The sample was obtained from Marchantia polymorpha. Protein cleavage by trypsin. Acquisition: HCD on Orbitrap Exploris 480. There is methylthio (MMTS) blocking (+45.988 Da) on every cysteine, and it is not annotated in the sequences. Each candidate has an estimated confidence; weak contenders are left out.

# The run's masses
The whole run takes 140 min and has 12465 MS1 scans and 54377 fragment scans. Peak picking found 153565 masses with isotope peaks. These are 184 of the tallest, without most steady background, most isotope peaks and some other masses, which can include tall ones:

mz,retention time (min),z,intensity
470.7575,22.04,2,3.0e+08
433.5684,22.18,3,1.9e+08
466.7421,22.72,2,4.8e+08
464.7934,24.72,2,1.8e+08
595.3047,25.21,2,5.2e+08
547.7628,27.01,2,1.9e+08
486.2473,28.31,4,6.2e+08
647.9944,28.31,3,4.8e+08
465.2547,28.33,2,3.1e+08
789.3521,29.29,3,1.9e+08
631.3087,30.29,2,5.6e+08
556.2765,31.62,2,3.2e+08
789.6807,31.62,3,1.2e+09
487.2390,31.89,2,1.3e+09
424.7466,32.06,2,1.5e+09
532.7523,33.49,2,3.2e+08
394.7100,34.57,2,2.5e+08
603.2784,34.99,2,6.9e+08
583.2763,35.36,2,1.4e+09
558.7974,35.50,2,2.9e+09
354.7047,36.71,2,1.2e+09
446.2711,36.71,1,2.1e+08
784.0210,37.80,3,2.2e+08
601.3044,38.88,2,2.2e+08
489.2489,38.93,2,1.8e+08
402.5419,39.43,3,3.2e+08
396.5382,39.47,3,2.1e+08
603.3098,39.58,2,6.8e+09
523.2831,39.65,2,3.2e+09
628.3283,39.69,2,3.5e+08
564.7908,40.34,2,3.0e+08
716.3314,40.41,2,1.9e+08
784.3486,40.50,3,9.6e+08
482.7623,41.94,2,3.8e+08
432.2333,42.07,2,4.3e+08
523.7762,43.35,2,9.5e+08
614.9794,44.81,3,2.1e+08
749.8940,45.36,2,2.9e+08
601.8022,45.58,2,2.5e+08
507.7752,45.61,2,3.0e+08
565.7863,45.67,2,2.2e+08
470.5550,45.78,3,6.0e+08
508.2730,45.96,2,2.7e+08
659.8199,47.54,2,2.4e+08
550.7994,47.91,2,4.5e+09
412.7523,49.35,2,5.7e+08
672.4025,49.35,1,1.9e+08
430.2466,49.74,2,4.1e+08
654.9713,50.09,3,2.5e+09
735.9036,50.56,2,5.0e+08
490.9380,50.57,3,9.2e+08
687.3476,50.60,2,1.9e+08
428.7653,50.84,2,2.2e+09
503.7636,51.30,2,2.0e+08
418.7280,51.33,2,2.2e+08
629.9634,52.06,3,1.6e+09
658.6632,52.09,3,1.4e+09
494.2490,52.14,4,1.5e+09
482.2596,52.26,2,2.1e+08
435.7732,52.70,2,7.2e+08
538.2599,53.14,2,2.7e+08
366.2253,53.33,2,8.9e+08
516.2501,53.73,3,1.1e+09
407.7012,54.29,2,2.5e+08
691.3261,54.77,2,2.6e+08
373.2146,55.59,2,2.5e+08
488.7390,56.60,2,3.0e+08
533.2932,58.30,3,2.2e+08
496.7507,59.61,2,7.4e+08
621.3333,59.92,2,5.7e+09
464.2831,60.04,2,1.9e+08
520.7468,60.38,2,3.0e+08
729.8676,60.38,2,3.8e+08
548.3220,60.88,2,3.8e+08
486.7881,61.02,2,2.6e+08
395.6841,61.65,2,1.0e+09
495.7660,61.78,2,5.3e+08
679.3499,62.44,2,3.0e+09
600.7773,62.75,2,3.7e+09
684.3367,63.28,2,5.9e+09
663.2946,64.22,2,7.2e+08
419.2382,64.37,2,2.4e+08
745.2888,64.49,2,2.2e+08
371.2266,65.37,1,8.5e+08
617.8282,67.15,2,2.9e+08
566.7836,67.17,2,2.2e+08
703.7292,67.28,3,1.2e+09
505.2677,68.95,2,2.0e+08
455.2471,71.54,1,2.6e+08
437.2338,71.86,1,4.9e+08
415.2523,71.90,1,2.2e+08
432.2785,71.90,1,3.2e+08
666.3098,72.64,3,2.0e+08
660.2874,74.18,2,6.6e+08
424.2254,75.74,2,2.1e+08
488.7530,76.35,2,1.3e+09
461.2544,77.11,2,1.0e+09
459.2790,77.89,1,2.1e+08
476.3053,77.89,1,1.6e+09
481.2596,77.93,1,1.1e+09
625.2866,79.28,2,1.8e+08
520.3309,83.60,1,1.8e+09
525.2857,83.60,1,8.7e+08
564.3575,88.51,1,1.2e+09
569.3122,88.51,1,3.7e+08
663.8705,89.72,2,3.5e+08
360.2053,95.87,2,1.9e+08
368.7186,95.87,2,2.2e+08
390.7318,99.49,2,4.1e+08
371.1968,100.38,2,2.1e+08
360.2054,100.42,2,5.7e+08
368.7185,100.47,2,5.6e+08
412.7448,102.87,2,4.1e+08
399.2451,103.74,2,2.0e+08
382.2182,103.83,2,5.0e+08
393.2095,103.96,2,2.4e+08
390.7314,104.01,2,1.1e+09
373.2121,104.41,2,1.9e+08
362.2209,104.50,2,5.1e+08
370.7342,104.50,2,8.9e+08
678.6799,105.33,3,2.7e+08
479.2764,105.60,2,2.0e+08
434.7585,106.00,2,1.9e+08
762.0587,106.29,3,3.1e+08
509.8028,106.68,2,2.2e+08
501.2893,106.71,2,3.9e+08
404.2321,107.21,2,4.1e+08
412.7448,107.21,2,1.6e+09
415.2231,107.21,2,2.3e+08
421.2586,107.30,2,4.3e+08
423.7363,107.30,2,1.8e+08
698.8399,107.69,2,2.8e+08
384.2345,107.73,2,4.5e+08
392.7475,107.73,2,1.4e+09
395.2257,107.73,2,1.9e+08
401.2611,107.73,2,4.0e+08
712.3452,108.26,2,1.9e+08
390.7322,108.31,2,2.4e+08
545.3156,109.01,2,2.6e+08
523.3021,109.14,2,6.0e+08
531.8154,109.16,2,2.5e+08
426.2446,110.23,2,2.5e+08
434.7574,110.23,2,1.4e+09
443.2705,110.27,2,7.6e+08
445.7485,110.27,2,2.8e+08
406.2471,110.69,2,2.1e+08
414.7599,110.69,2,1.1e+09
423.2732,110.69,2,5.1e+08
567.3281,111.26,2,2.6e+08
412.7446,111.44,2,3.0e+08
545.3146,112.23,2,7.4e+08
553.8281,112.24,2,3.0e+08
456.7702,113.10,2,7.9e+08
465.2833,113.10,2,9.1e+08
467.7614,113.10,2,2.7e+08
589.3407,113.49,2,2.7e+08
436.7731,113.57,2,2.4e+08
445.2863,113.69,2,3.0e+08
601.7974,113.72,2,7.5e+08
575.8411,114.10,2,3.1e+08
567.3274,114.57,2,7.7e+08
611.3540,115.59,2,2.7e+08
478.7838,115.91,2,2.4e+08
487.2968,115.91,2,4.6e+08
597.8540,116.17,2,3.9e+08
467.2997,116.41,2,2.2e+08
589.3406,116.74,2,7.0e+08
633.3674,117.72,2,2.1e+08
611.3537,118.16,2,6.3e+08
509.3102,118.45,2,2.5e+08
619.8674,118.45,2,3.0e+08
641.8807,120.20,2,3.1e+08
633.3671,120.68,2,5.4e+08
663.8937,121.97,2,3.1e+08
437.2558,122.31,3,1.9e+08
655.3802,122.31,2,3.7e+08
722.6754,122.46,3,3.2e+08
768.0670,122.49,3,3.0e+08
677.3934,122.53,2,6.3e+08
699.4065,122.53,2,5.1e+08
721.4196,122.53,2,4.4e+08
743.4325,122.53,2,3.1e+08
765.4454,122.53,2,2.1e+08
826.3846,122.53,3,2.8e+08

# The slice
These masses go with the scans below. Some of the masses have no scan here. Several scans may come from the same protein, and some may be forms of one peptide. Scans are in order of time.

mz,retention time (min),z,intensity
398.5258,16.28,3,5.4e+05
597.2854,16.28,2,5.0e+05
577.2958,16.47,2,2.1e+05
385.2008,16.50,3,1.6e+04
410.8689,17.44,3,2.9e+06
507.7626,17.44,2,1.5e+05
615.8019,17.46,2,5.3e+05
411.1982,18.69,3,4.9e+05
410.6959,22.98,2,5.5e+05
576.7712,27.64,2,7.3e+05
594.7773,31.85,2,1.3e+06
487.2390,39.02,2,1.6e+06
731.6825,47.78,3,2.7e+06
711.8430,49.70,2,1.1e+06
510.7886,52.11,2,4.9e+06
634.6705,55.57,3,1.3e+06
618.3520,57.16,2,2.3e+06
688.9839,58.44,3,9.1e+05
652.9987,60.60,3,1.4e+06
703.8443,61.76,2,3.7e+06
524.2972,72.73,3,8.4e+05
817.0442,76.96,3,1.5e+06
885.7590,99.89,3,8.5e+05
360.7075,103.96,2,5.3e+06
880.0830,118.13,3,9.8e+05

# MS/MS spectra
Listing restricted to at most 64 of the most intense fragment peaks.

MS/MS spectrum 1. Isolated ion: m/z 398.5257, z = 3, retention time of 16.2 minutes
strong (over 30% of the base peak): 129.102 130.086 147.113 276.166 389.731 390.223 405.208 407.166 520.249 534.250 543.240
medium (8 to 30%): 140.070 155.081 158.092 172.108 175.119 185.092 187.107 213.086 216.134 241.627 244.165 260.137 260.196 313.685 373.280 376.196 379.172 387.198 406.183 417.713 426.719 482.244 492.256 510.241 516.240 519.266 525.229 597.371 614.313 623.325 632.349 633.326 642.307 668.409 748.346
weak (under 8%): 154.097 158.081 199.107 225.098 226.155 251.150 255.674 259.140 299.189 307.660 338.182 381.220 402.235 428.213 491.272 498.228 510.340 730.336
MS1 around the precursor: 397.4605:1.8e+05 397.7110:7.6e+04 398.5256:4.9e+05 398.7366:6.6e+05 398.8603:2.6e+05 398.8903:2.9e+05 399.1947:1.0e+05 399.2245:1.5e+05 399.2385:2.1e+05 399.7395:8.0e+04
Peak identities:
- 175.12: y1 +R
- 276.17: y2 +T
- 405.21: y3 +E
- 534.25: y4 +E
- 748.35: y6 +DV
- 482.24: y8(2+) +SK
- 158.09: y1-17
- 259.14: y2-17
- 387.20: y3-18
- 516.24: y4-18
- 730.34: y6-18
- 213.09: b2-18
- 428.21: b4-18
- 543.24: b5-18
- 642.31: b6-18
Interpretation: ETSKDVEETR - 0.99
Protein: TATA element modulatory factor 1 TATA binding domain-containing protein (MARPO_0013s0180, A0A2R6XIP2)

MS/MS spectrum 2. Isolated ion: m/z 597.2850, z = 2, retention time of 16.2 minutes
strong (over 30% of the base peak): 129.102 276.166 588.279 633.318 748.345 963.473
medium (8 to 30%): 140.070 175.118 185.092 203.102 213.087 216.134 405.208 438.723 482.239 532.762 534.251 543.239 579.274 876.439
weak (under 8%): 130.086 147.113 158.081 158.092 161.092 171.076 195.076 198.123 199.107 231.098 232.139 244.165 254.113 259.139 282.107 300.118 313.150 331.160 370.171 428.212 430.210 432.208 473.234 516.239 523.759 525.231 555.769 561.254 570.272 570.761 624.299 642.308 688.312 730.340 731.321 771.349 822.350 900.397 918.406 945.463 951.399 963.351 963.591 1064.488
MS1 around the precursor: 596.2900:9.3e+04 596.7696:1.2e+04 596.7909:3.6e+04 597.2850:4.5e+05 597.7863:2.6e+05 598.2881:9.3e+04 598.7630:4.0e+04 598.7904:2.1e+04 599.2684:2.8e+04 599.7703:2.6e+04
Same neutral mass as scan 1, in a different charge state and at about the same time. Recurring here: scan 1's y1, y2, y3, y4, y6 and y8(2+).
Peak identities:
- 175.12: y1 +R
- 276.17: y2 +T
- 405.21: y3 +E
- 534.25: y4 +E
- 633.32: y5 +V
- 748.35: y6 +D
- 876.44: y7 +K
- 438.72: y7(2+)
- 963.47: y8 +S
- 482.24: y8(2+)
- 532.76: y9(2+) +T
- 231.10: b2 +ET
- 561.25: b5 +SKD
- 918.41: b8 +VEE
- 158.09: y1-17
- 259.14: y2-17
- 516.24: y4-18
- 730.34: y6-18
- 731.32: y6-17
- 430.21: y7-17(2+)
- 945.46: y8-18
- 473.23: y8-18(2+)
- 523.76: y9-18(2+)
- 213.09: b2-18
- 300.12: b3-18
- 428.21: b4-18
- 543.24: b5-18
- 642.31: b6-18
- 771.35: b7-18
- 900.40: b8-18
- 203.10: a2
- 588.28: prec-18(2+)
- 198.12: int SK-18
- 216.13: int SK
- 313.15: int SKD-18
- 331.16: int SKD
- 432.21: int TSKD
Interpretation: ETSKDVEETR - 0.99
Protein: TATA element modulatory factor 1 TATA binding domain-containing protein (MARPO_0013s0180, A0A2R6XIP2)

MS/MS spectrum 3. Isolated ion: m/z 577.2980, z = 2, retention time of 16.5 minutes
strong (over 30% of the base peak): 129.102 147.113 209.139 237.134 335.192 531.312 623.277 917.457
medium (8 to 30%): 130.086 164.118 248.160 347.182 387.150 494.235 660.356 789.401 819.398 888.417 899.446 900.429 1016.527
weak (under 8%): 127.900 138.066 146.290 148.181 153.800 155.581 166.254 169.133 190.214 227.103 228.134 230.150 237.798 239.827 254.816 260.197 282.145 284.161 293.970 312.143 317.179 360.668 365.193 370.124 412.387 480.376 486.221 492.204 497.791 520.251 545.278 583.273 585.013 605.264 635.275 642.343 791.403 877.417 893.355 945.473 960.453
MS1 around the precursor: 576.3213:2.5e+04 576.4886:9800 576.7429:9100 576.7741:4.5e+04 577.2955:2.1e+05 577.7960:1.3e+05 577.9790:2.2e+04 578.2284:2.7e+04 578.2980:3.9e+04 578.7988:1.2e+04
Peak identities:
- 147.11: y1 +K
- 248.16: y2 +T
- 335.19: y3 +S
- 531.31: y5 +PV
- 660.36: y6 +E
- 789.40: y7 +E
- 917.46: y8 +Q
- 1016.53: y9 +V
- 237.13: b2 +HV
- 365.19: b3 +Q
- 494.24: b4 +E
- 623.28: b5 +E
- 312.14: b5(2+)
- 360.67: b6(2+) +P
- 819.40: b7 +V
- 129.10: y1-18
- 130.09: y1-17
- 230.15: y2-18
- 317.18: y3-18
- 642.34: y6-18
- 899.45: y8-18
- 900.43: y8-17
- 347.18: b3-18
- 605.26: b5-18
- 888.42: b8-18
- 209.14: a2
- 791.40: a7
- 227.10: int EP
- 228.13: int VQ
- 284.16: int PVS
- 387.15: int QEE
- 486.22: int VQEE
Interpretation: HVQEEPVSTK - 0.90
Protein: TATA element modulatory factor 1 TATA binding domain-containing protein (MARPO_0013s0180, A0A2R6XIP2)

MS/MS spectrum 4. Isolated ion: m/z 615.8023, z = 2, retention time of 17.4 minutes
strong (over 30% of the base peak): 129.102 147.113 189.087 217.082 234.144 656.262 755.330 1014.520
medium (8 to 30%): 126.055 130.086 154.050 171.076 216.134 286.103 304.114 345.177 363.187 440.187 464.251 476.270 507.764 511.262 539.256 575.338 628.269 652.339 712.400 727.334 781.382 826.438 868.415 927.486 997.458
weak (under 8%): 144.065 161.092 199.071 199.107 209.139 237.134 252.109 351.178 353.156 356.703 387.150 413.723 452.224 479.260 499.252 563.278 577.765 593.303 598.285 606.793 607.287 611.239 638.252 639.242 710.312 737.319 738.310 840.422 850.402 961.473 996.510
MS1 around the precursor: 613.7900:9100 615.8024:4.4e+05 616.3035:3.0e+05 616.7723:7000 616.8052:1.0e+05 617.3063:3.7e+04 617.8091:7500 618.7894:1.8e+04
Peak identities:
- 147.11: y1 +K
- 234.14: y2 +S
- 363.19: y3 +E
- 476.27: y4 +I
- 575.34: y5 +V
- 712.40: y6 +H
- 356.70: y6(2+)
- 826.44: y7 +N
- 413.72: y7(2+)
- 927.49: y8 +T
- 464.25: y8(2+)
- 1014.52: y9 +S
- 507.76: y9(2+)
- 217.08: b2 +SE
- 304.11: b3 +S
- 656.26: b6 +TNH
- 755.33: b7 +V
- 868.42: b8 +I
- 997.46: b9 +E
- 129.10: y1-18
- 130.09: y1-17
- 216.13: y2-18
- 345.18: y3-18
- 996.51: y9-18
- 499.25: y9-17(2+)
- 563.28: y10-18(2+)
- 199.07: b2-18
- 286.10: b3-18
- 387.15: b4-18
- 638.25: b6-18
- 639.24: b6-17
- 737.32: b7-18
- 738.31: b7-17
- 850.40: b8-18
- 189.09: a2
- 628.27: a6
- 727.33: a7
- 840.42: a8
- 606.79: prec-18(2+)
- 607.29: prec-17(2+)
- 209.14: int HV-28
- 237.13: int HV
- 252.11: int NH
- 351.18: int NHV
- 353.16: int TNH
- 440.19: int STNH
- 452.22: int TNHV
- 479.26: int HVIE
Interpretation: SESTNHVIESK - 0.99
Protein: TATA element modulatory factor 1 TATA binding domain-containing protein (MARPO_0013s0180, A0A2R6XIP2)

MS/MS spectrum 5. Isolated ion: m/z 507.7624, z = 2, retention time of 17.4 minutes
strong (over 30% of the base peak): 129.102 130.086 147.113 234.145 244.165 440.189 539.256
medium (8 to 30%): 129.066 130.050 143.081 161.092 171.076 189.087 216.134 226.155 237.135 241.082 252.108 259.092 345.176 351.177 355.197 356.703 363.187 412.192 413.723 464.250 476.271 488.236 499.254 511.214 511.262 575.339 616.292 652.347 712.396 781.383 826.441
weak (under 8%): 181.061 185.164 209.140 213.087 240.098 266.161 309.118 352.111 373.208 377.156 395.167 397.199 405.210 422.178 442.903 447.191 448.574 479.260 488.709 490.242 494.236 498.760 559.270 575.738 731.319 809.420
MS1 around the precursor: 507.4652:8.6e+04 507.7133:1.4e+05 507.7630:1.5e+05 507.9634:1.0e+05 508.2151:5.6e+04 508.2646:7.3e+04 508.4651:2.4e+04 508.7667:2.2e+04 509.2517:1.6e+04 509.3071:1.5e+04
Against scan 4, this peptide measures about 216.08 Da lighter. The two peak together, so the shorter may have broken off the longer in the ion source. Recurring here: that scan's y3, y4, y5, y6, y6(2+), y7, y7(2+) and y8(2+). Moved by the same mass: that scan's b6 to 440.19 (b4 here), b7 to 539.26 (b5 here), b9 to 781.38 (b7 here).
Peak identities:
- 147.11: y1 +K
- 234.15: y2 +S
- 363.19: y3 +E
- 476.27: y4 +I
- 575.34: y5 +V
- 712.40: y6 +H
- 356.70: y6(2+)
- 826.44: y7 +N
- 413.72: y7(2+)
- 464.25: y8(2+) +T
- 189.09: b2 +ST
- 440.19: b4 +NH
- 539.26: b5 +V
- 781.38: b7 +IE
- 129.10: y1-18
- 130.09: y1-17
- 216.13: y2-18
- 345.18: y3-18
- 809.42: y7-17
- 405.21: y7-17(2+)
- 171.08: b2-18
- 422.18: b4-18
- 161.09: a2
- 412.19: a4
- 511.26: a5
- 498.76: prec-18(2+)
- 499.25: prec-17(2+)
- 209.14: int HV-28
- 237.14: int HV
- 252.11: int NH
- 351.18: int NHV
- 479.26: int HVIE
Interpretation: STNHVIESK - 0.99
Protein: TATA element modulatory factor 1 TATA binding domain-containing protein (MARPO_0013s0180, A0A2R6XIP2)

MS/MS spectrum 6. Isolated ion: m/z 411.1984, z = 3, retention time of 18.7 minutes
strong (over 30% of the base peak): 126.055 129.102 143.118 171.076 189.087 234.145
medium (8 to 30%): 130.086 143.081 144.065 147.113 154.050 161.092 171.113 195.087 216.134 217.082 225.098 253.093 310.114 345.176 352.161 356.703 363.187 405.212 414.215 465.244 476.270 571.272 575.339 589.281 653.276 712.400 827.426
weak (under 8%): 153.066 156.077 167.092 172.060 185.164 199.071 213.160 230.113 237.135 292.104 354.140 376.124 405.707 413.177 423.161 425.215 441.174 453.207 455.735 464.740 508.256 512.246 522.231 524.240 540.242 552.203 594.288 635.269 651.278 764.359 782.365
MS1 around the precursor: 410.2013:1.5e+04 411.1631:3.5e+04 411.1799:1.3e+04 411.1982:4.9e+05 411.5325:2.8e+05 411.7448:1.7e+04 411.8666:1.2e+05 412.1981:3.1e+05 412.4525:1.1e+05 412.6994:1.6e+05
Against scan 4, the neutral mass is about 0.98 Da heavier. The peaks in common include scan 4's b2, y1, y2, y3, y4, y5, y6 and y6(2+). Shifted by that mass, divided by the ion's charge: scan 4's y7 to 827.43, y7(2+) to 414.22, y8(2+) to 464.74, y9(2+) to 508.26.
Peak identities:
- 147.11: y1 +K
- 234.15: y2 +S
- 363.19: y3 +E
- 476.27: y4 +I
- 575.34: y5 +V
- 712.40: y6 +H
- 356.70: y6(2+)
- 827.43: y7 +N[+0.9840]
- 414.22: y7(2+)
- 464.74: y8(2+) +T
- 508.26: y9(2+) +S
- 217.08: b2 +SE
- 129.10: y1-18
- 130.09: y1-17
- 216.13: y2-18
- 345.18: y3-18
- 405.21: y7-18(2+)
- 405.71: y7-17(2+)
- 455.74: y8-18(2+)
- 199.07: b2-18
- 189.09: a2
- 185.16: int VI-28
- 213.16: int VI
- 225.10: int N[+0.9840]H-28
- 237.14: int HV
- 253.09: int N[+0.9840]H
- 352.16: int N[+0.9840]HV
- 354.14: int TN[+0.9840]H
- 441.17: int STN[+0.9840]H
- 453.21: int TN[+0.9840]HV
- 465.24: int N[+0.9840]HVI
Interpretation: SESTN[+0.9840]HVIESK - 0.99
Protein: TATA element modulatory factor 1 TATA binding domain-containing protein (MARPO_0013s0180, A0A2R6XIP2)

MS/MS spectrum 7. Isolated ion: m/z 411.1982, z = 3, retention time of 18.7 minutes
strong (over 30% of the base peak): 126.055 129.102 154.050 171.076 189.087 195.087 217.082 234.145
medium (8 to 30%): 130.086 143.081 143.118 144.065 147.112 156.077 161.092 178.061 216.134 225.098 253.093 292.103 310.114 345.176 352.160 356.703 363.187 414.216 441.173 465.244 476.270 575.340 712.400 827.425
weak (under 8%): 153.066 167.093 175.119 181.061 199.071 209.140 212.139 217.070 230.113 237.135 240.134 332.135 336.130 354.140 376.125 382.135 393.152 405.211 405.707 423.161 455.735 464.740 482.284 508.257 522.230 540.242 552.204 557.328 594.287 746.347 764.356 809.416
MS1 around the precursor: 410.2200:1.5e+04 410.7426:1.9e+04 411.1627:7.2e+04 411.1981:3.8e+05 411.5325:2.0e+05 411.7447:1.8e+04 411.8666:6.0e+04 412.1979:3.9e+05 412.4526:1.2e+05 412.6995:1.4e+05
Same precursor as scan 6 and at about the same time. Shared peaks include that scan's y4, y5, y6, y6(2+), y7, y7(2+), y8(2+) and y9(2+).
Peak identities:
- 147.11: y1 +K
- 234.15: y2 +S
- 363.19: y3 +E
- 476.27: y4 +I
- 575.34: y5 +V
- 712.40: y6 +H
- 356.70: y6(2+)
- 827.43: y7 +N[+0.9840]
- 414.22: y7(2+)
- 464.74: y8(2+) +T
- 508.26: y9(2+) +S
- 217.08: b2 +SE
- 129.10: y1-18
- 130.09: y1-17
- 216.13: y2-18
- 345.18: y3-18
- 557.33: y5-18
- 809.42: y7-18
- 405.21: y7-18(2+)
- 405.71: y7-17(2+)
- 455.74: y8-18(2+)
- 199.07: b2-18
- 189.09: a2
- 209.14: int HV-28
- 225.10: int N[+0.9840]H-28
- 237.14: int HV
- 253.09: int N[+0.9840]H
- 336.13: int TN[+0.9840]H-18
- 352.16: int N[+0.9840]HV
- 354.14: int TN[+0.9840]H
- 441.17: int STN[+0.9840]H
- 465.24: int N[+0.9840]HVI
Interpretation: SESTN[+0.9840]HVIESK - 0.99
Protein: TATA element modulatory factor 1 TATA binding domain-containing protein (MARPO_0013s0180, A0A2R6XIP2)

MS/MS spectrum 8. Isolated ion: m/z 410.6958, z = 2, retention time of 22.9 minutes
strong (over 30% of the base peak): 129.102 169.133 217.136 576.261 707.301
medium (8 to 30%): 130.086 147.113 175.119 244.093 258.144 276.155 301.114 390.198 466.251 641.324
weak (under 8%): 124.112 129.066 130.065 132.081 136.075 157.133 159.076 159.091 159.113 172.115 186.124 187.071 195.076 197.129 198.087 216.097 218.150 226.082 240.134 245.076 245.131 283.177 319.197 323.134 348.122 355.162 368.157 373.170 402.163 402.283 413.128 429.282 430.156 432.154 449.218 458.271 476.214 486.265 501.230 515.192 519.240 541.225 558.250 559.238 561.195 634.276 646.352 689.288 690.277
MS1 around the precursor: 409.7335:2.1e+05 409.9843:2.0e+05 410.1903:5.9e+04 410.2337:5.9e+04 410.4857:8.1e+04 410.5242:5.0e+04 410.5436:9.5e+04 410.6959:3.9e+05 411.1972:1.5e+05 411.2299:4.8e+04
Peak identities:
- 147.11: y1 +K
- 276.16: y2 +E
- 390.20: y3 +N
- 519.24: y4 +E
- 576.26: y5 +G
- 707.30: y6 +M
- 245.13: b2 +LM
- 129.10: y1-18
- 130.09: y1-17
- 258.14: y2-18
- 373.17: y3-17
- 501.23: y4-18
- 558.25: y5-18
- 559.24: y5-17
- 689.29: y6-18
- 690.28: y6-17
- 217.14: a2
- 159.08: int GE-28
- 187.07: int GE
- 216.10: int EN-28
- 226.08: int EN-18
- 244.09: int EN
- 301.11: int GEN
- 430.16: int GENE
- 432.15: int MGEN
Interpretation: LMGENEK - 0.99
Protein: TATA element modulatory factor 1 TATA binding domain-containing protein (MARPO_0013s0180, A0A2R6XIP2)

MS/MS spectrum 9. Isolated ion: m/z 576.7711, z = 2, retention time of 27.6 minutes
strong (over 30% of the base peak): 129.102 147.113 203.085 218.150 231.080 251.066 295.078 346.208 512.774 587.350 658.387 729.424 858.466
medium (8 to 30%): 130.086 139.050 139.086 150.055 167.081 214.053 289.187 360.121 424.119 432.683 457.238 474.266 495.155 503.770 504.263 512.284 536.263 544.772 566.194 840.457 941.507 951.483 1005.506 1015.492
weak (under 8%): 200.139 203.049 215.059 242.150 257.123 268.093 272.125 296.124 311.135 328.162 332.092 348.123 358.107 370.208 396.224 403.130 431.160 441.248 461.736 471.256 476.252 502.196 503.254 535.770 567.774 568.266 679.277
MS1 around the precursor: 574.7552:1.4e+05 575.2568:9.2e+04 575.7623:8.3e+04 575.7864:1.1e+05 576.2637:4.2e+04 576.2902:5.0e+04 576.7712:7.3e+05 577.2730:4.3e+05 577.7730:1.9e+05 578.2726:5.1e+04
Peak identities:
- 147.11: y1 +K
- 218.15: y2 +A
- 289.19: y3 +A
- 346.21: y4 +G
- 474.27: y5 +Q
- 587.35: y6 +L
- 658.39: y7 +A
- 729.42: y8 +A
- 858.47: y9 +E
- 1005.51: y10 +M[+15.9949]
- 503.25: y10(2+)
- 295.08: b2 +M[+15.9949]M[+15.9949]
- 424.12: b3 +E
- 495.16: b4 +A
- 566.19: b5 +A
- 679.28: b6 +L
- 129.10: y1-18
- 130.09: y1-17
- 200.14: y2-18
- 457.24: y5-17
- 840.46: y9-18
- 941.51: y10-64
- 471.26: y10-64(2+)
- 231.08: b2-64
- 360.12: b3-64
- 431.16: b4-64
- 502.20: b5-64
- 544.77: prec-64(2+)
- 242.15: int LQ
- 257.12: int QGA
- 272.13: int EAA
- 328.16: int QGAA
- 348.12: int M[+15.9949]EA
- 370.21: int ALQG
Interpretation: M[+15.9949]M[+15.9949]EAALQGAAK - 0.99
Protein: TATA element modulatory factor 1 TATA binding domain-containing protein (MARPO_0013s0180, A0A2R6XIP2)

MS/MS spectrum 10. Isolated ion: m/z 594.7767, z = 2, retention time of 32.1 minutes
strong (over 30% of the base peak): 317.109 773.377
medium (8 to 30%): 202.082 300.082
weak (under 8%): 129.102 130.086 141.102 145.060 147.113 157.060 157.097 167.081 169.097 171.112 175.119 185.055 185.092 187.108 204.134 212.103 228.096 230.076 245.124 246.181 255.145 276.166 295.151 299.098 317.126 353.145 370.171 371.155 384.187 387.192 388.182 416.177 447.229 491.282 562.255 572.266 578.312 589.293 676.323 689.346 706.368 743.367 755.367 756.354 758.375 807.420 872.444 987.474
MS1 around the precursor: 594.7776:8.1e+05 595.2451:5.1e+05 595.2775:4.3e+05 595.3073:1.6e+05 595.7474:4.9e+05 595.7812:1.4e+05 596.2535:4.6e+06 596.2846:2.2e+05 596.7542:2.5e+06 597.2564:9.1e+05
Peak identities:
- 175.12: y1 +R
- 276.17: y2 +T
- 589.29: y5 +PSE
- 295.15: y5(2+)
- 676.32: y6 +S
- 773.38: y7 +P
- 387.19: y7(2+)
- 872.44: y8 +V
- 987.47: y9 +D
- 202.08: b2 +SN
- 317.11: b3 +D
- 416.18: b4 +V
- 388.18: y3-17
- 572.27: y5-17
- 755.37: y7-18
- 756.35: y7-17
- 185.06: b2-17
- 299.10: b3-18
- 300.08: b3-17
- 157.10: int PS-28
- 167.08: int PS-18
- 185.09: int PS
- 230.08: int ND
Interpretation: SNDVPSPSETR - 0.99
Protein: TATA element modulatory factor 1 TATA binding domain-containing protein (MARPO_0013s0180, A0A2R6XIP2)

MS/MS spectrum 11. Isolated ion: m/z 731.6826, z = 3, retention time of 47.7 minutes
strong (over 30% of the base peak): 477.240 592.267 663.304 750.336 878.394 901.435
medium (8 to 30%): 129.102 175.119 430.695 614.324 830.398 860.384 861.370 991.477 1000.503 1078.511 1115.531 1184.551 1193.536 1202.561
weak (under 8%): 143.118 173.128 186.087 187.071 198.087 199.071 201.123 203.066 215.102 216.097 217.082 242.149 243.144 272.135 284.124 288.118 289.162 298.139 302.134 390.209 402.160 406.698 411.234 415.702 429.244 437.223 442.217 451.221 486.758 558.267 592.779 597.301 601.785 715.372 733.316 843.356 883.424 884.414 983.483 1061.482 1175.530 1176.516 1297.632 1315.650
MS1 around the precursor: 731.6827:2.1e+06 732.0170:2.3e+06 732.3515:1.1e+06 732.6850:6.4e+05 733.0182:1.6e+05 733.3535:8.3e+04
Peak identities:
- 175.12: y1 +R
- 289.16: y2 +N
- 390.21: y3 +T
- 477.24: y4 +S
- 592.27: y5 +D
- 663.30: y6 +A
- 750.34: y7 +S
- 878.39: y8 +Q
- 991.48: y9 +L
- 1078.51: y10 +S
- 1193.54: y11 +D
- 243.14: b2 +KN
- 429.24: b4 +SV
- 614.32: b6 +GQ
- 715.37: b7 +T
- 830.40: b8 +D
- 415.70: b8(2+)
- 901.44: b9 +A
- 451.22: b9(2+)
- 1000.50: b10 +V
- 1115.53: b11 +D
- 558.27: b11(2+)
- 1202.56: b12 +S
- 601.79: b12(2+)
- 1315.65: b13 +L
- 272.14: y2-17
- 733.32: y7-17
- 860.38: y8-18
- 861.37: y8-17
- 430.70: y8-18(2+)
- 1061.48: y10-17
- 1175.53: y11-18
- 1176.52: y11-17
- 411.23: b4-18
- 597.30: b6-17
- 406.70: b8-18(2+)
- 883.42: b9-18
- 884.41: b9-17
- 442.22: b9-18(2+)
- 983.48: b10-17
- 1184.55: b12-18
- 592.78: b12-18(2+)
- 1297.63: b13-18
- 173.13: int SL-28
- 186.09: int GQ
- 187.07: int DA
- 198.09: int QS-18
- 199.07: int TD-18
- 201.12: int SL
- 203.07: int DS
- 215.10: int VD
- 216.10: int QS
- 217.08: int TD
- 242.15: int LQ
- 284.12: int VDS-18
- 288.12: int TDA
- 302.13: int VDS
- 402.16: int GQTD
Interpretation: KNSVGQTDAVDSLQSADSTNR - 0.99
Protein: TATA element modulatory factor 1 TATA binding domain-containing protein (MARPO_0013s0180, A0A2R6XIP2)

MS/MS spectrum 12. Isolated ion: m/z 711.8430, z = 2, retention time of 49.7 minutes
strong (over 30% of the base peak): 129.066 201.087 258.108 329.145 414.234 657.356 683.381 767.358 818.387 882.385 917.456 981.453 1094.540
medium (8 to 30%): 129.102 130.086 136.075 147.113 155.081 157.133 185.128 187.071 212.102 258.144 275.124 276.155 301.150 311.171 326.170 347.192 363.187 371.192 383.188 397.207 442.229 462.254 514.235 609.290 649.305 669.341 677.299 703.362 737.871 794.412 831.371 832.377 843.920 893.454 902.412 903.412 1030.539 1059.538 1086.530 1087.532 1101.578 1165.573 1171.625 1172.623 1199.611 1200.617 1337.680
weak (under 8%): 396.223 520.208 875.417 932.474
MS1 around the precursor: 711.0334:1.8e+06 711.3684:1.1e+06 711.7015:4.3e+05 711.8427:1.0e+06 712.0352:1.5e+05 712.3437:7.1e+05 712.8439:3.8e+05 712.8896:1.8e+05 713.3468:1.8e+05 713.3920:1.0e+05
Peak identities:
- 147.11: y1 +K
- 276.16: y2 +E
- 363.19: y3 +S
- 462.25: y4 +V
- 609.29: y5 +M[+15.9949]
- 767.36: y7 +GT
- 882.39: y8 +D
- 981.45: y9 +V
- 1094.54: y10 +L
- 1165.57: y11 +A
- 129.07: b2 +AG
- 258.11: b3 +E
- 329.15: b4 +A
- 442.23: b5 +L
- 129.10: y1-18
- 130.09: y1-17
- 258.14: y2-18
- 703.36: y7-64
- 818.39: y8-64
- 917.46: y9-64
- 1030.54: y10-64
- 1101.58: y11-64
- 301.15: a4
- 414.23: a5
- 157.13: int AL-28
- 185.13: int AL
- 187.07: int GE
- 201.09: int EA
- 371.19: int GEAL
Interpretation: AGEALVDGTM[+15.9949]VSEK - 0.99
Protein: TATA element modulatory factor 1 TATA binding domain-containing protein (MARPO_0013s0180, A0A2R6XIP2)
Looks chimeric with: RDQNYPGAIAIHHPNVAEK, charge 3, m/z 710.70; its peaks: y3 347.19, b4 514.24, y6 657.36, b5 677.30, y7 794.41, b7 831.37, b8 902.41, b10 1086.53, b11 1199.61

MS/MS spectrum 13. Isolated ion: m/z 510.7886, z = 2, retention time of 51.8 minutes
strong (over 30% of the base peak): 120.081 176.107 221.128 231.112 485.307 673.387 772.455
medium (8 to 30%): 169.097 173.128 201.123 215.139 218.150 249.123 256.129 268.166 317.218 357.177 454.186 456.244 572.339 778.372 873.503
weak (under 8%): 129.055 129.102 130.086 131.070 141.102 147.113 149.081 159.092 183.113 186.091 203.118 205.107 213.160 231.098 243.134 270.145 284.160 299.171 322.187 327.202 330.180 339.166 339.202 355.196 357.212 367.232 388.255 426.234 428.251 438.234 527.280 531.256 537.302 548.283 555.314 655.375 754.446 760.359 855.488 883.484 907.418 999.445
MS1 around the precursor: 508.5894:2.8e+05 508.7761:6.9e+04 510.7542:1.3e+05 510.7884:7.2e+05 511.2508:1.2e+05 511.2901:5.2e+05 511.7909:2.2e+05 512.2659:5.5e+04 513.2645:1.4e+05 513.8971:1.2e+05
Peak identities:
- 147.11: y1 +K
- 218.15: y2 +A
- 317.22: y3 +V
- 388.26: y4 +A
- 485.31: y5 +P
- 572.34: y6 +S
- 673.39: y7 +T
- 772.46: y8 +V
- 873.50: y9 +T
- 249.12: b2 +FT
- 129.10: y1-18
- 130.09: y1-17
- 201.12: y2-17
- 555.31: y6-17
- 655.38: y7-18
- 754.45: y8-18
- 855.49: y9-18
- 428.25: y9-18(2+)
- 231.11: b2-18
- 330.18: b3-18
- 221.13: a2
- 141.10: int PA-28
- 169.10: int PA
- 256.13: int SPA
- 268.17: int PAV
- 339.20: int PAVA
- 355.20: int SPAV
- 357.18: int TSPA
- 120.08: imm(F)
Interpretation: FTVTSPAVAK - 0.99
Protein: TATA element modulatory factor 1 TATA binding domain-containing protein (MARPO_0013s0180, A0A2R6XIP2)

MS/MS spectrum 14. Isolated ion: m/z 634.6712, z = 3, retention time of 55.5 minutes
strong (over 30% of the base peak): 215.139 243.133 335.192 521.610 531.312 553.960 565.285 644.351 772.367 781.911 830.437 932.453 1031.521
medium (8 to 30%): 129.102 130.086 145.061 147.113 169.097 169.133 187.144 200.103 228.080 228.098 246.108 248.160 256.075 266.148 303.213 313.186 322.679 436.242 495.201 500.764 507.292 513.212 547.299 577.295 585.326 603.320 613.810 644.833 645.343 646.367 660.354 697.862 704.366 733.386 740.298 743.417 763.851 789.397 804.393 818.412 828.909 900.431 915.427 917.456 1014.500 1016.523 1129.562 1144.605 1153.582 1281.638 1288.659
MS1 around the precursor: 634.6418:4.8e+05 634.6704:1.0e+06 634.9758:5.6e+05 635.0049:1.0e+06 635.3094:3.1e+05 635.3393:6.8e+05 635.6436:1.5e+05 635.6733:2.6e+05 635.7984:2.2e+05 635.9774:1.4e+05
Relative to scan 3, the neutral mass is about 748.41 Da heavier. Shared peaks include scan 3's y1, y2, y3, y5, y6, y7, y8 and y9.
Peak identities:
- 147.11: y1 +K
- 248.16: y2 +T
- 335.19: y3 +S
- 531.31: y5 +PV
- 660.35: y6 +E
- 789.40: y7 +E
- 917.46: y8 +Q
- 1016.52: y9 +V
- 1153.58: y10 +H
- 577.30: y10(2+)
- 1281.64: y11 +Q
- 697.86: y12(2+) +I
- 733.39: y13(2+) +A
- 781.91: y14(2+) +P
- 521.61: y14(3+)
- 830.44: y15(2+) +P
- 553.96: y15(3+)
- 243.13: b2 +IE
- 129.10: y1-18
- 130.09: y1-17
- 772.37: y7-17
- 900.43: y8-17
- 215.14: a2
- 169.10: int PA
- 266.15: int PPA
- 313.19: int AIQ
- 507.29: int PPAIQ
- 547.30: int PAIQH
- 644.35: int PPAIQH
- 646.37: int PAIQHV
Interpretation: IEPPAIQHVQEEPVSTK - 0.99
Protein: TATA element modulatory factor 1 TATA binding domain-containing protein (MARPO_0013s0180, A0A2R6XIP2)

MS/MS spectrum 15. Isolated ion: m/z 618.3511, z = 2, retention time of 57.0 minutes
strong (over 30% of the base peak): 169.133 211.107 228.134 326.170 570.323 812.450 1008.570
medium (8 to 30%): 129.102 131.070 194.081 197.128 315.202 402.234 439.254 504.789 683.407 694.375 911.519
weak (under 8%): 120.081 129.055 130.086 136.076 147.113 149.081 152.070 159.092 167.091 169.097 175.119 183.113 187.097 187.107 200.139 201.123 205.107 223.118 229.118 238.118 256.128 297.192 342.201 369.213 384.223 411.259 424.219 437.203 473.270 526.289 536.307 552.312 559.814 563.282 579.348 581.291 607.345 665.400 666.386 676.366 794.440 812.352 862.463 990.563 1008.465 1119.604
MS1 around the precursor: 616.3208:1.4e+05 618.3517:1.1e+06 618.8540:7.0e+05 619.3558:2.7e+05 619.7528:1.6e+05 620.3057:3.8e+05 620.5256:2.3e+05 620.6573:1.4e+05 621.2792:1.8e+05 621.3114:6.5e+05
Peak identities:
- 147.11: y1 +K
- 315.20: y3 +PA
- 402.23: y4 +S
- 473.27: y5 +A
- 570.32: y6 +P
- 683.41: y7 +L
- 812.45: y8 +E
- 911.52: y9 +V
- 1008.57: y10 +P
- 504.79: y10(2+)
- 228.13: b2 +VQ
- 666.39: b6
- 129.10: y1-18
- 130.09: y1-17
- 201.12: y2-17
- 384.22: y4-18
- 552.31: y6-18
- 665.40: y7-18
- 794.44: y8-18
- 990.56: y10-18
- 1119.60: y11-17
- 559.81: y11-18(2+)
- 211.11: b2-17
- 200.14: a2
- 297.19: a3
- 169.10: int PA
- 169.13: int PV-28
- 197.13: int PV
- 229.12: int VE
- 238.12: int PAS-18
- 256.13: int PAS
- 326.17: int PVE
- 342.20: int VEL
- 369.21: int LPAS
- 424.22: int PASPA
- 439.25: int PVEL
- 536.31: int PVELP
- 607.35: int PVELPA
Interpretation: VQPVELPASPAK - 0.99
Protein: TATA element modulatory factor 1 TATA binding domain-containing protein (MARPO_0013s0180, A0A2R6XIP2)

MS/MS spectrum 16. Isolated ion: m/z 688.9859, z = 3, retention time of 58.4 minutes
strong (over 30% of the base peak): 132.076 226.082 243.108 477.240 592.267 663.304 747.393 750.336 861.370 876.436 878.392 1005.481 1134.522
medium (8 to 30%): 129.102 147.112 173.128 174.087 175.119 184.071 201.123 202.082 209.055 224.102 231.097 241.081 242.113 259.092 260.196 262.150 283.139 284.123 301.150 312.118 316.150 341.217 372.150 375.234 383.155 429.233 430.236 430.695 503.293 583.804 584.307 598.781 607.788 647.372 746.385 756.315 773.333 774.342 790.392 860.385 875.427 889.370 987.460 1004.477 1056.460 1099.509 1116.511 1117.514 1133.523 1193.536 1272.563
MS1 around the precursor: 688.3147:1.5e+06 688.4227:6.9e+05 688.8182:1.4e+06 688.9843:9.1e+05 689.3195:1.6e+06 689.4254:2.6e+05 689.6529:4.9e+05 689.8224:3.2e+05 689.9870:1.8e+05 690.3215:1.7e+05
Relative to scan 11, the neutral mass is about 128.09 Da lighter. Recurring here: that scan's y1, y4, y5, y6, y7, y8 and y11. Shifted by that mass: that scan's b4 to 301.15 (b3 here), b9 to 773.33 (b8 here).
Peak identities:
- 175.12: y1 +R
- 477.24: y4 +STN
- 592.27: y5 +D
- 663.30: y6 +A
- 750.34: y7 +S
- 878.39: y8 +Q
- 1193.54: y11 +DSL
- 202.08: b2 +NS
- 301.15: b3 +V
- 773.33: b8
- 860.39: y8-18
- 861.37: y8-17
- 430.70: y8-18(2+)
- 184.07: b2-18
- 283.14: b3-18
- 284.12: b3-17
- 756.32: b8-17
- 1056.46: b11-18
- 174.09: a2
- 316.15: int DSL
Interpretation: NSVGQTDAVDSLQSADSTNR - 0.99
Protein: TATA element modulatory factor 1 TATA binding domain-containing protein (MARPO_0013s0180, A0A2R6XIP2)
Looks chimeric with: NQEEEGWQLSR, charge 2, m/z 688.32; its peaks: b2 243.11, y2 262.15, b3 372.15, y3 375.23, y4 503.29, y8 1004.48, y9 1133.52

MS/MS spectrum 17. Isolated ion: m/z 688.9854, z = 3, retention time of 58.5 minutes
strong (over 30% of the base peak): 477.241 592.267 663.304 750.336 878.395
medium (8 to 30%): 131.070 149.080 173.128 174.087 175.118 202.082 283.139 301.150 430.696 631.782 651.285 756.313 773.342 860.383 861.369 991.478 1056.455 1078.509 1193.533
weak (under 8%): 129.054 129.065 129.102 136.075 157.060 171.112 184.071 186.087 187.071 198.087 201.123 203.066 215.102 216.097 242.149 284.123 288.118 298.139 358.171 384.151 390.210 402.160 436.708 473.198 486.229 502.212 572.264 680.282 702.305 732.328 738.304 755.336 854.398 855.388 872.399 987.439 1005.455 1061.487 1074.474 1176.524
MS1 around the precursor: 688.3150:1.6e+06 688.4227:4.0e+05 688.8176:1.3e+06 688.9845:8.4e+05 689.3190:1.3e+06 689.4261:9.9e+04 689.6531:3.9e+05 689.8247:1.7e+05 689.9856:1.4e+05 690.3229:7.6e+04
The same precursor as scan 16 and at about the same time. Recurring here: that scan's b8, y1, y4, y5, y6, y7, y8 and y11.
Peak identities:
- 175.12: y1 +R
- 390.21: y3 +TN
- 477.24: y4 +S
- 592.27: y5 +D
- 663.30: y6 +A
- 750.34: y7 +S
- 878.40: y8 +Q
- 991.48: y9 +L
- 1078.51: y10 +S
- 1193.53: y11 +D
- 854.40: y16(2+)
- 202.08: b2 +NS
- 301.15: b3 +V
- 358.17: b4 +G
- 486.23: b5 +Q
- 702.31: b7 +TD
- 773.34: b8 +A
- 987.44: b10 +VD
- 1074.47: b11 +S
- 732.33: y7-18
- 860.38: y8-18
- 861.37: y8-17
- 430.70: y8-18(2+)
- 1061.49: y10-17
- 184.07: b2-18
- 283.14: b3-18
- 284.12: b3-17
- 755.34: b8-18
- 756.31: b8-17
- 855.39: b9-17
- 1056.46: b11-18
- 174.09: a2
- 171.11: int AV
- 173.13: int SL-28
- 186.09: int GQ
- 187.07: int DA
- 198.09: int QS-18
- 201.12: int SL
- 203.07: int DS
- 215.10: int VD
- 216.10: int QS
- 242.15: int LQ
- 288.12: int TDA
- 402.16: int GQTD
Interpretation: NSVGQTDAVDSLQSADSTNR - 0.99
Protein: TATA element modulatory factor 1 TATA binding domain-containing protein (MARPO_0013s0180, A0A2R6XIP2)

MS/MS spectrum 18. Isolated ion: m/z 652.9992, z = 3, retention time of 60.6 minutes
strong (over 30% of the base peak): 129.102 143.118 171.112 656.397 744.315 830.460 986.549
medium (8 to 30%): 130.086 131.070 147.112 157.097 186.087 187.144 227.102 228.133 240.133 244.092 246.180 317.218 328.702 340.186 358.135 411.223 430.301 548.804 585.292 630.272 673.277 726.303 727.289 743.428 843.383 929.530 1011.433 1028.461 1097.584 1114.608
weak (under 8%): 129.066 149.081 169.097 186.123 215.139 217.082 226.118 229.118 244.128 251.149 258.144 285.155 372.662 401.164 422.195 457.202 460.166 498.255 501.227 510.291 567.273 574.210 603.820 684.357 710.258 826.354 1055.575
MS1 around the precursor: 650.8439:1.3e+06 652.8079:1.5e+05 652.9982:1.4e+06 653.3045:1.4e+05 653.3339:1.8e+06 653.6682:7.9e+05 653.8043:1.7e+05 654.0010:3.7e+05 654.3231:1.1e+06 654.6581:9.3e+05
Peak identities:
- 147.11: y1 +K
- 246.18: y2 +V
- 317.22: y3 +A
- 430.30: y4 +I
- 656.40: y6 +PE
- 328.70: y6(2+)
- 743.43: y7 +S
- 830.46: y8 +S
- 929.53: y9 +V
- 986.55: y10 +G
- 1114.61: y11 +Q
- 171.11: b2 +VA
- 258.14: b3 +S
- 501.23: b5 +EN
- 630.27: b6 +E
- 744.32: b7 +N
- 843.38: b8 +V
- 1028.46: b10 +QG
- 129.10: y1-18
- 130.09: y1-17
- 1097.58: y11-17
- 548.80: y11-18(2+)
- 240.13: b3-18
- 726.30: b7-18
- 727.29: b7-17
- 826.35: b8-17
- 1011.43: b10-17
- 143.12: a2
- 157.10: int GV
- 186.09: int QG
- 217.08: int SE
- 226.12: int GVS-18
- 227.10: int PE
- 228.13: int VQ
- 244.09: int EN
- 244.13: int GVS
- 285.16: int VQG
- 340.19: int PEI
- 358.14: int NEN
- 401.16: int SSPE
- 411.22: int PEIA
- 457.20: int NENV
- 460.17: int SENE
- 510.29: int PEIAV
Interpretation: VASENENVQGVSSPEIAVK - 0.99
Protein: TATA element modulatory factor 1 TATA binding domain-containing protein (MARPO_0013s0180, A0A2R6XIP2)

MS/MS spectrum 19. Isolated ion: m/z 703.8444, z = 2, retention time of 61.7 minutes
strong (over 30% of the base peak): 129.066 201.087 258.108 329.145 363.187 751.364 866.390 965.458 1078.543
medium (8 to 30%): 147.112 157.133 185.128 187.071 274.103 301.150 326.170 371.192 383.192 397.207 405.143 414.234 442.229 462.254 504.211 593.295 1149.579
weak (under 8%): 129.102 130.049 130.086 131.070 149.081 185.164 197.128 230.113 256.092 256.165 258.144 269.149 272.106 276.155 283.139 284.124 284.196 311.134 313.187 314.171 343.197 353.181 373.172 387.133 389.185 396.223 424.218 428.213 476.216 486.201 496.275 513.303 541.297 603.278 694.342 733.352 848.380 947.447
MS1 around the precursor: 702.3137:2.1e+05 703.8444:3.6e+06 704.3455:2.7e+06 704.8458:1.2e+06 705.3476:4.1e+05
Against scan 12, the neutral mass is about 16.00 Da lighter. Recurring here: that scan's b2, b3, b4, b5, y1, y2, y3 and y4. Moved by the same mass: scan 12's y5 to 593.30, y7 to 751.36, y8 to 866.39, y9 to 965.46, y10 to 1078.54.
Peak identities:
- 147.11: y1 +K
- 276.16: y2 +E
- 363.19: y3 +S
- 462.25: y4 +V
- 593.30: y5 +M
- 694.34: y6 +T
- 751.36: y7 +G
- 866.39: y8 +D
- 965.46: y9 +V
- 1078.54: y10 +L
- 1149.58: y11 +A
- 129.07: b2 +AG
- 258.11: b3 +E
- 329.15: b4 +A
- 442.23: b5 +L
- 541.30: b6 +V
- 129.10: y1-18
- 130.09: y1-17
- 258.14: y2-18
- 733.35: y7-18
- 848.38: y8-18
- 947.45: y9-18
- 311.13: b4-18
- 424.22: b5-18
- 230.11: a3
- 301.15: a4
- 414.23: a5
- 513.30: a6
- 157.13: int AL-28
- 185.13: int AL
- 187.07: int GE
- 201.09: int EA
- 256.09: int DGT-18
- 274.10: int DGT
- 284.20: int ALV
- 314.17: int EAL
- 371.19: int GEAL
- 373.17: int VDGT
- 389.19: int GTMV
- 405.14: int DGTM
Interpretation: AGEALVDGTMVSEK - 0.99
Protein: TATA element modulatory factor 1 TATA binding domain-containing protein (MARPO_0013s0180, A0A2R6XIP2)

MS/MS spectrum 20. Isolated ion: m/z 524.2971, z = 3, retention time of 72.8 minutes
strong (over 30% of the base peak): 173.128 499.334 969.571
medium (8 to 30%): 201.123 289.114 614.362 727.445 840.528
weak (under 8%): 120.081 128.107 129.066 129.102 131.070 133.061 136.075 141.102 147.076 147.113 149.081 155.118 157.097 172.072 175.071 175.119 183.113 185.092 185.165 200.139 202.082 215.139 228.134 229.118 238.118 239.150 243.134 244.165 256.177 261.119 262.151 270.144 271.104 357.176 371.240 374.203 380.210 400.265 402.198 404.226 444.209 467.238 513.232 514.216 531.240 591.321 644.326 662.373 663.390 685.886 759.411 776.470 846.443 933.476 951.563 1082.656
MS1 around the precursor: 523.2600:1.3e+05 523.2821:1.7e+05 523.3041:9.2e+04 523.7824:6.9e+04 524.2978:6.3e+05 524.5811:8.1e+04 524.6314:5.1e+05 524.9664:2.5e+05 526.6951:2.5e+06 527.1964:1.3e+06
Peak identities:
- 147.11: y1 +K
- 244.17: y2 +P
- 400.27: y3 +R
- 499.33: y4 +V
- 614.36: y5 +D
- 727.45: y6 +I
- 840.53: y7 +I
- 969.57: y8 +E
- 1082.66: y9 +I
- 685.89: y12(2+) +SSN
- 201.12: b2 +SI
- 129.10: y1-18
- 951.56: y8-18
- 183.11: b2-18
- 270.14: b3-18
- 357.18: b4-18
- 173.13: a2
- 147.08: int SS-28
- 175.07: int SS
- 200.14: int NI-28
- 202.08: int SN
- 215.14: int IE-28
- 228.13: int NI
- 229.12: int ID
- 243.13: int IE
- 256.18: int VR
- 271.10: int SSN-18
- 289.11: int SSN
- 402.20: int ISSN
- 444.21: int SNIE
Interpretation: SISSNIEIIDVRPK - 0.99
Protein: TATA element modulatory factor 1 TATA binding domain-containing protein (MARPO_0013s0180, A0A2R6XIP2)

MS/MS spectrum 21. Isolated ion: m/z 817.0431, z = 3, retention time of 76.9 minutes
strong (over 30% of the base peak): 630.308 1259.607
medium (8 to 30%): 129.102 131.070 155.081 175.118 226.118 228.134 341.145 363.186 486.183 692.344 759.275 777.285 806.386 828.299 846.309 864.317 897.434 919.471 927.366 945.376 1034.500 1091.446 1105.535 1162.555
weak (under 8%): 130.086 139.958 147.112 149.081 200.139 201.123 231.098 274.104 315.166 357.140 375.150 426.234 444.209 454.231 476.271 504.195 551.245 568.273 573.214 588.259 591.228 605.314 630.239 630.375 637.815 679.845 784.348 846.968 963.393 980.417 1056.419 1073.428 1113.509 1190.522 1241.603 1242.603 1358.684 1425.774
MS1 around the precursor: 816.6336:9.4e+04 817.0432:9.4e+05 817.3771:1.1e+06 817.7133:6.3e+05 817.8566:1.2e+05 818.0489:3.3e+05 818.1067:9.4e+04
Peak identities:
- 147.11: y1 +K
- 363.19: y3 +SE
- 476.27: y4 +L
- 605.31: y5 +E
- 692.34: y6 +S
- 806.39: y7 +N
- 919.47: y8 +I
- 1034.50: y9 +D
- 1105.54: y10 +A
- 1162.56: y11 +G
- 1259.61: y12 +P
- 630.31: y12(2+)
- 1358.68: y13 +V
- 679.85: y13(2+)
- 375.15: b4
- 504.20: b5 +E
- 591.23: b6 +S
- 777.29: b8 +GE
- 864.32: b9 +S
- 963.39: b10 +V
- 1091.45: b11 +Q
- 1190.52: b12 +V
- 129.10: y1-18
- 130.09: y1-17
- 1241.60: y12-18
- 357.14: b4-18
- 486.18: b5-18
- 573.21: b6-18
- 630.24: b7-18
- 759.28: b8-18
- 846.31: b9-18
- 945.38: b10-18
- 1073.43: b11-18
- 155.08: int PG
- 200.14: int VQ-28
- 201.12: int LS
- 226.12: int PGA
- 228.13: int VQ
- 231.10: int TE
- 274.10: int ESG
- 315.17: int SVQ
- 341.15: int PGAD
- 444.21: int ESVQ
- 454.23: int PGADI
- 568.27: int PGADIN
- 1242.60: y12-18 iso1
Interpretation: SGTEESGESVQVPGADINSELSEK - 0.99
Protein: TATA element modulatory factor 1 TATA binding domain-containing protein (MARPO_0013s0180, A0A2R6XIP2)

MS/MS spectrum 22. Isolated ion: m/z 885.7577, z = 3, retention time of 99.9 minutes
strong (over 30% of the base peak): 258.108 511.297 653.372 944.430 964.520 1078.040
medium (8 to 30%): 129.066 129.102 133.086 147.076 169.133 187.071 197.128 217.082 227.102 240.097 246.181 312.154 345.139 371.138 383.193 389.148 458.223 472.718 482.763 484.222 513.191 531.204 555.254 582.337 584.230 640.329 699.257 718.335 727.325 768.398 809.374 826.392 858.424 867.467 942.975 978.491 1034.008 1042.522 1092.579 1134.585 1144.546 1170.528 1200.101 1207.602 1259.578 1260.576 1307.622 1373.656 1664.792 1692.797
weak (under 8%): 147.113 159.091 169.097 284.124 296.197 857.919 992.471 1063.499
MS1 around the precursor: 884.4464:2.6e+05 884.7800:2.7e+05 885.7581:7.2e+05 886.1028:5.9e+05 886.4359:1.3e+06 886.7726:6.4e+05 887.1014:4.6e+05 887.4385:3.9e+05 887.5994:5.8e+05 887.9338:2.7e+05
Peak identities:
- 147.11: y1 +K
- 246.18: y2 +V
- 718.34: y7
- 944.43: y9 +PE
- 472.72: y9(2+)
- 1144.55: y11 +SL
- 1259.58: y12 +D
- 345.14: b3 +QSE
- 531.20: b5 +GE
- 727.33: b7 +PV
- 826.39: b8 +V
- 1170.53: b11 +SEQ
- 129.10: y1-18
- 458.22: y4-18
- 513.19: b5-18
- 809.37: b8-17
- 284.12: int GEP
- 296.20: int PVV
- 383.19: int GEPV
- 584.23: int PEGNAD
- 640.33: int PVVSEQ
- 1260.58: y12 iso1
Interpretation: QSEGEPVVSEQLLDSLPEGNADDVK - 0.90
Protein: TATA element modulatory factor 1 TATA binding domain-containing protein (MARPO_0013s0180, A0A2R6XIP2)

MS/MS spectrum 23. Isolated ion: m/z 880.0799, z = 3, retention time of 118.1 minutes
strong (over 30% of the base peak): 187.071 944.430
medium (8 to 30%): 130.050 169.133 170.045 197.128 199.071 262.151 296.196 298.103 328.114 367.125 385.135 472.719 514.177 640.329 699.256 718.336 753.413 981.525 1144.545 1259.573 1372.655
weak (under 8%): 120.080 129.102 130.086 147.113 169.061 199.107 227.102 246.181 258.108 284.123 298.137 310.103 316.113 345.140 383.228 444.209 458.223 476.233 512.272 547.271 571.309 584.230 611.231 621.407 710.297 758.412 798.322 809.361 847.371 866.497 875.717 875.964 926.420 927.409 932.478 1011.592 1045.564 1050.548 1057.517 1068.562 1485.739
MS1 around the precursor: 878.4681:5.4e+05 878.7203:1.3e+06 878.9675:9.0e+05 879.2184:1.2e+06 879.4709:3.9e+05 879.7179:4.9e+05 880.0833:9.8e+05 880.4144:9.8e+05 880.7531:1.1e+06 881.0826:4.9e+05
Relative to scan 22, the neutral mass is about 17.03 Da lighter. The peaks in common include scan 22's y1, y2, y7, y9, y9(2+), y11 and y12. Moved by the same mass: that scan's b3 to 328.11, b5 to 514.18, b7 to 710.30, b8 to 809.36.
Peak identities:
- 147.11: y1 +K
- 246.18: y2 +V
- 476.23: y4 +DD
- 547.27: y5 +A
- 718.34: y7 +GN
- 847.37: y8 +E
- 944.43: y9 +P
- 472.72: y9(2+)
- 1057.52: y10 +L
- 1144.55: y11 +S
- 1259.57: y12 +D
- 1372.66: y13 +L
- 1485.74: y14 +L
- 199.07: b2 +[-17.0265]-QS
- 328.11: b3 +E
- 385.14: b4 +G
- 514.18: b5 +E
- 611.23: b6 +P
- 710.30: b7 +V
- 809.36: b8 +V
- 129.10: y1-18
- 130.09: y1-17
- 458.22: y4-18
- 926.42: y9-18
- 927.41: y9-17
- 310.10: b3-18
- 367.13: b4-18
- 169.06: int EG-18
- 169.13: int PV-28
- 187.07: int EG
- 197.13: int PV
- 199.11: int EP-28
- 227.10: int EP
- 258.11: int EQ
- 284.12: int GEP
- 296.20: int PVV
- 298.10: int EGE-18
- 316.11: int EGE
- 345.14: int SEQ
- 383.23: int PVVS
- 444.21: int VSEQ
- 512.27: int PVVSE
- 584.23: int PEGNAD
- 640.33: int PVVSEQ
Interpretation: [-17.0265]-QSEGEPVVSEQLLDSLPEGNADDVK - 0.99
Protein: TATA element modulatory factor 1 TATA binding domain-containing protein (MARPO_0013s0180, A0A2R6XIP2)

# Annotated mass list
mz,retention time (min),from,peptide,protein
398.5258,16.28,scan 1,ETSKDVEETR,TATA element modulatory factor 1 TATA binding domain-containing protein (A0A2R6XIP2)
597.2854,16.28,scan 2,ETSKDVEETR,TATA element modulatory factor 1 TATA binding domain-containing protein (A0A2R6XIP2)
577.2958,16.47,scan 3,HVQEEPVSTK,TATA element modulatory factor 1 TATA binding domain-containing protein (A0A2R6XIP2)
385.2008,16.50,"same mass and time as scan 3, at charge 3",HVQEEPVSTK,TATA element modulatory factor 1 TATA binding domain-containing protein (A0A2R6XIP2)
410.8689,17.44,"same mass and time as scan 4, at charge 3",SESTNHVIESK,TATA element modulatory factor 1 TATA binding domain-containing protein (A0A2R6XIP2)
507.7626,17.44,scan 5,STNHVIESK,TATA element modulatory factor 1 TATA binding domain-containing protein (A0A2R6XIP2)
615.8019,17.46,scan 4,SESTNHVIESK,TATA element modulatory factor 1 TATA binding domain-containing protein (A0A2R6XIP2)
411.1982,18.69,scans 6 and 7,SESTN[+0.9840]HVIESK,TATA element modulatory factor 1 TATA binding domain-containing protein (A0A2R6XIP2)
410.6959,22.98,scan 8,LMGENEK,TATA element modulatory factor 1 TATA binding domain-containing protein (A0A2R6XIP2)
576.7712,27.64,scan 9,M[+15.9949]M[+15.9949]EAALQGAAK,TATA element modulatory factor 1 TATA binding domain-containing protein (A0A2R6XIP2)
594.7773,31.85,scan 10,SNDVPSPSETR,TATA element modulatory factor 1 TATA binding domain-containing protein (A0A2R6XIP2)
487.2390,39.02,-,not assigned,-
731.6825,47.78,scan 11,KNSVGQTDAVDSLQSADSTNR,TATA element modulatory factor 1 TATA binding domain-containing protein (A0A2R6XIP2)
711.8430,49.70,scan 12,AGEALVDGTM[+15.9949]VSEK,TATA element modulatory factor 1 TATA binding domain-containing protein (A0A2R6XIP2)
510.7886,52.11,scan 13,FTVTSPAVAK,TATA element modulatory factor 1 TATA binding domain-containing protein (A0A2R6XIP2)
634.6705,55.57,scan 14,IEPPAIQHVQEEPVSTK,TATA element modulatory factor 1 TATA binding domain-containing protein (A0A2R6XIP2)
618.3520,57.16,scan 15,VQPVELPASPAK,TATA element modulatory factor 1 TATA binding domain-containing protein (A0A2R6XIP2)
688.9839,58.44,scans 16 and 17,NSVGQTDAVDSLQSADSTNR,TATA element modulatory factor 1 TATA binding domain-containing protein (A0A2R6XIP2)
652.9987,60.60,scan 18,VASENENVQGVSSPEIAVK,TATA element modulatory factor 1 TATA binding domain-containing protein (A0A2R6XIP2)
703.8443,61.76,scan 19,AGEALVDGTMVSEK,TATA element modulatory factor 1 TATA binding domain-containing protein (A0A2R6XIP2)
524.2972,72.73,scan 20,SISSNIEIIDVRPK,TATA element modulatory factor 1 TATA binding domain-containing protein (A0A2R6XIP2)
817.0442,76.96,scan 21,SGTEESGESVQVPGADINSELSEK,TATA element modulatory factor 1 TATA binding domain-containing protein (A0A2R6XIP2)
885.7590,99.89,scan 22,QSEGEPVVSEQLLDSLPEGNADDVK,TATA element modulatory factor 1 TATA binding domain-containing protein (A0A2R6XIP2)
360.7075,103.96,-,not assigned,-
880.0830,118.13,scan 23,[-17.0265]-QSEGEPVVSEQLLDSLPEGNADDVK,TATA element modulatory factor 1 TATA binding domain-containing protein (A0A2R6XIP2)

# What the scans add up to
- Scans 1, 2, 3, 4, 5, 6, 7, 8, 9, 10, 11, 12, 13, 14, 15, 16, 17, 18, 19, 20, 21, 22 and 23: 17 peptides of TATA element modulatory factor 1 TATA binding domain-containing protein (MARPO_0013s0180, A0A2R6XIP2). These scans cover residues 48-70, 74-92, 106-122, 127-150, 167-205, 217-237, 241-260, 280-290, 296-309, 323-333 and 345-351 of its 954 residues.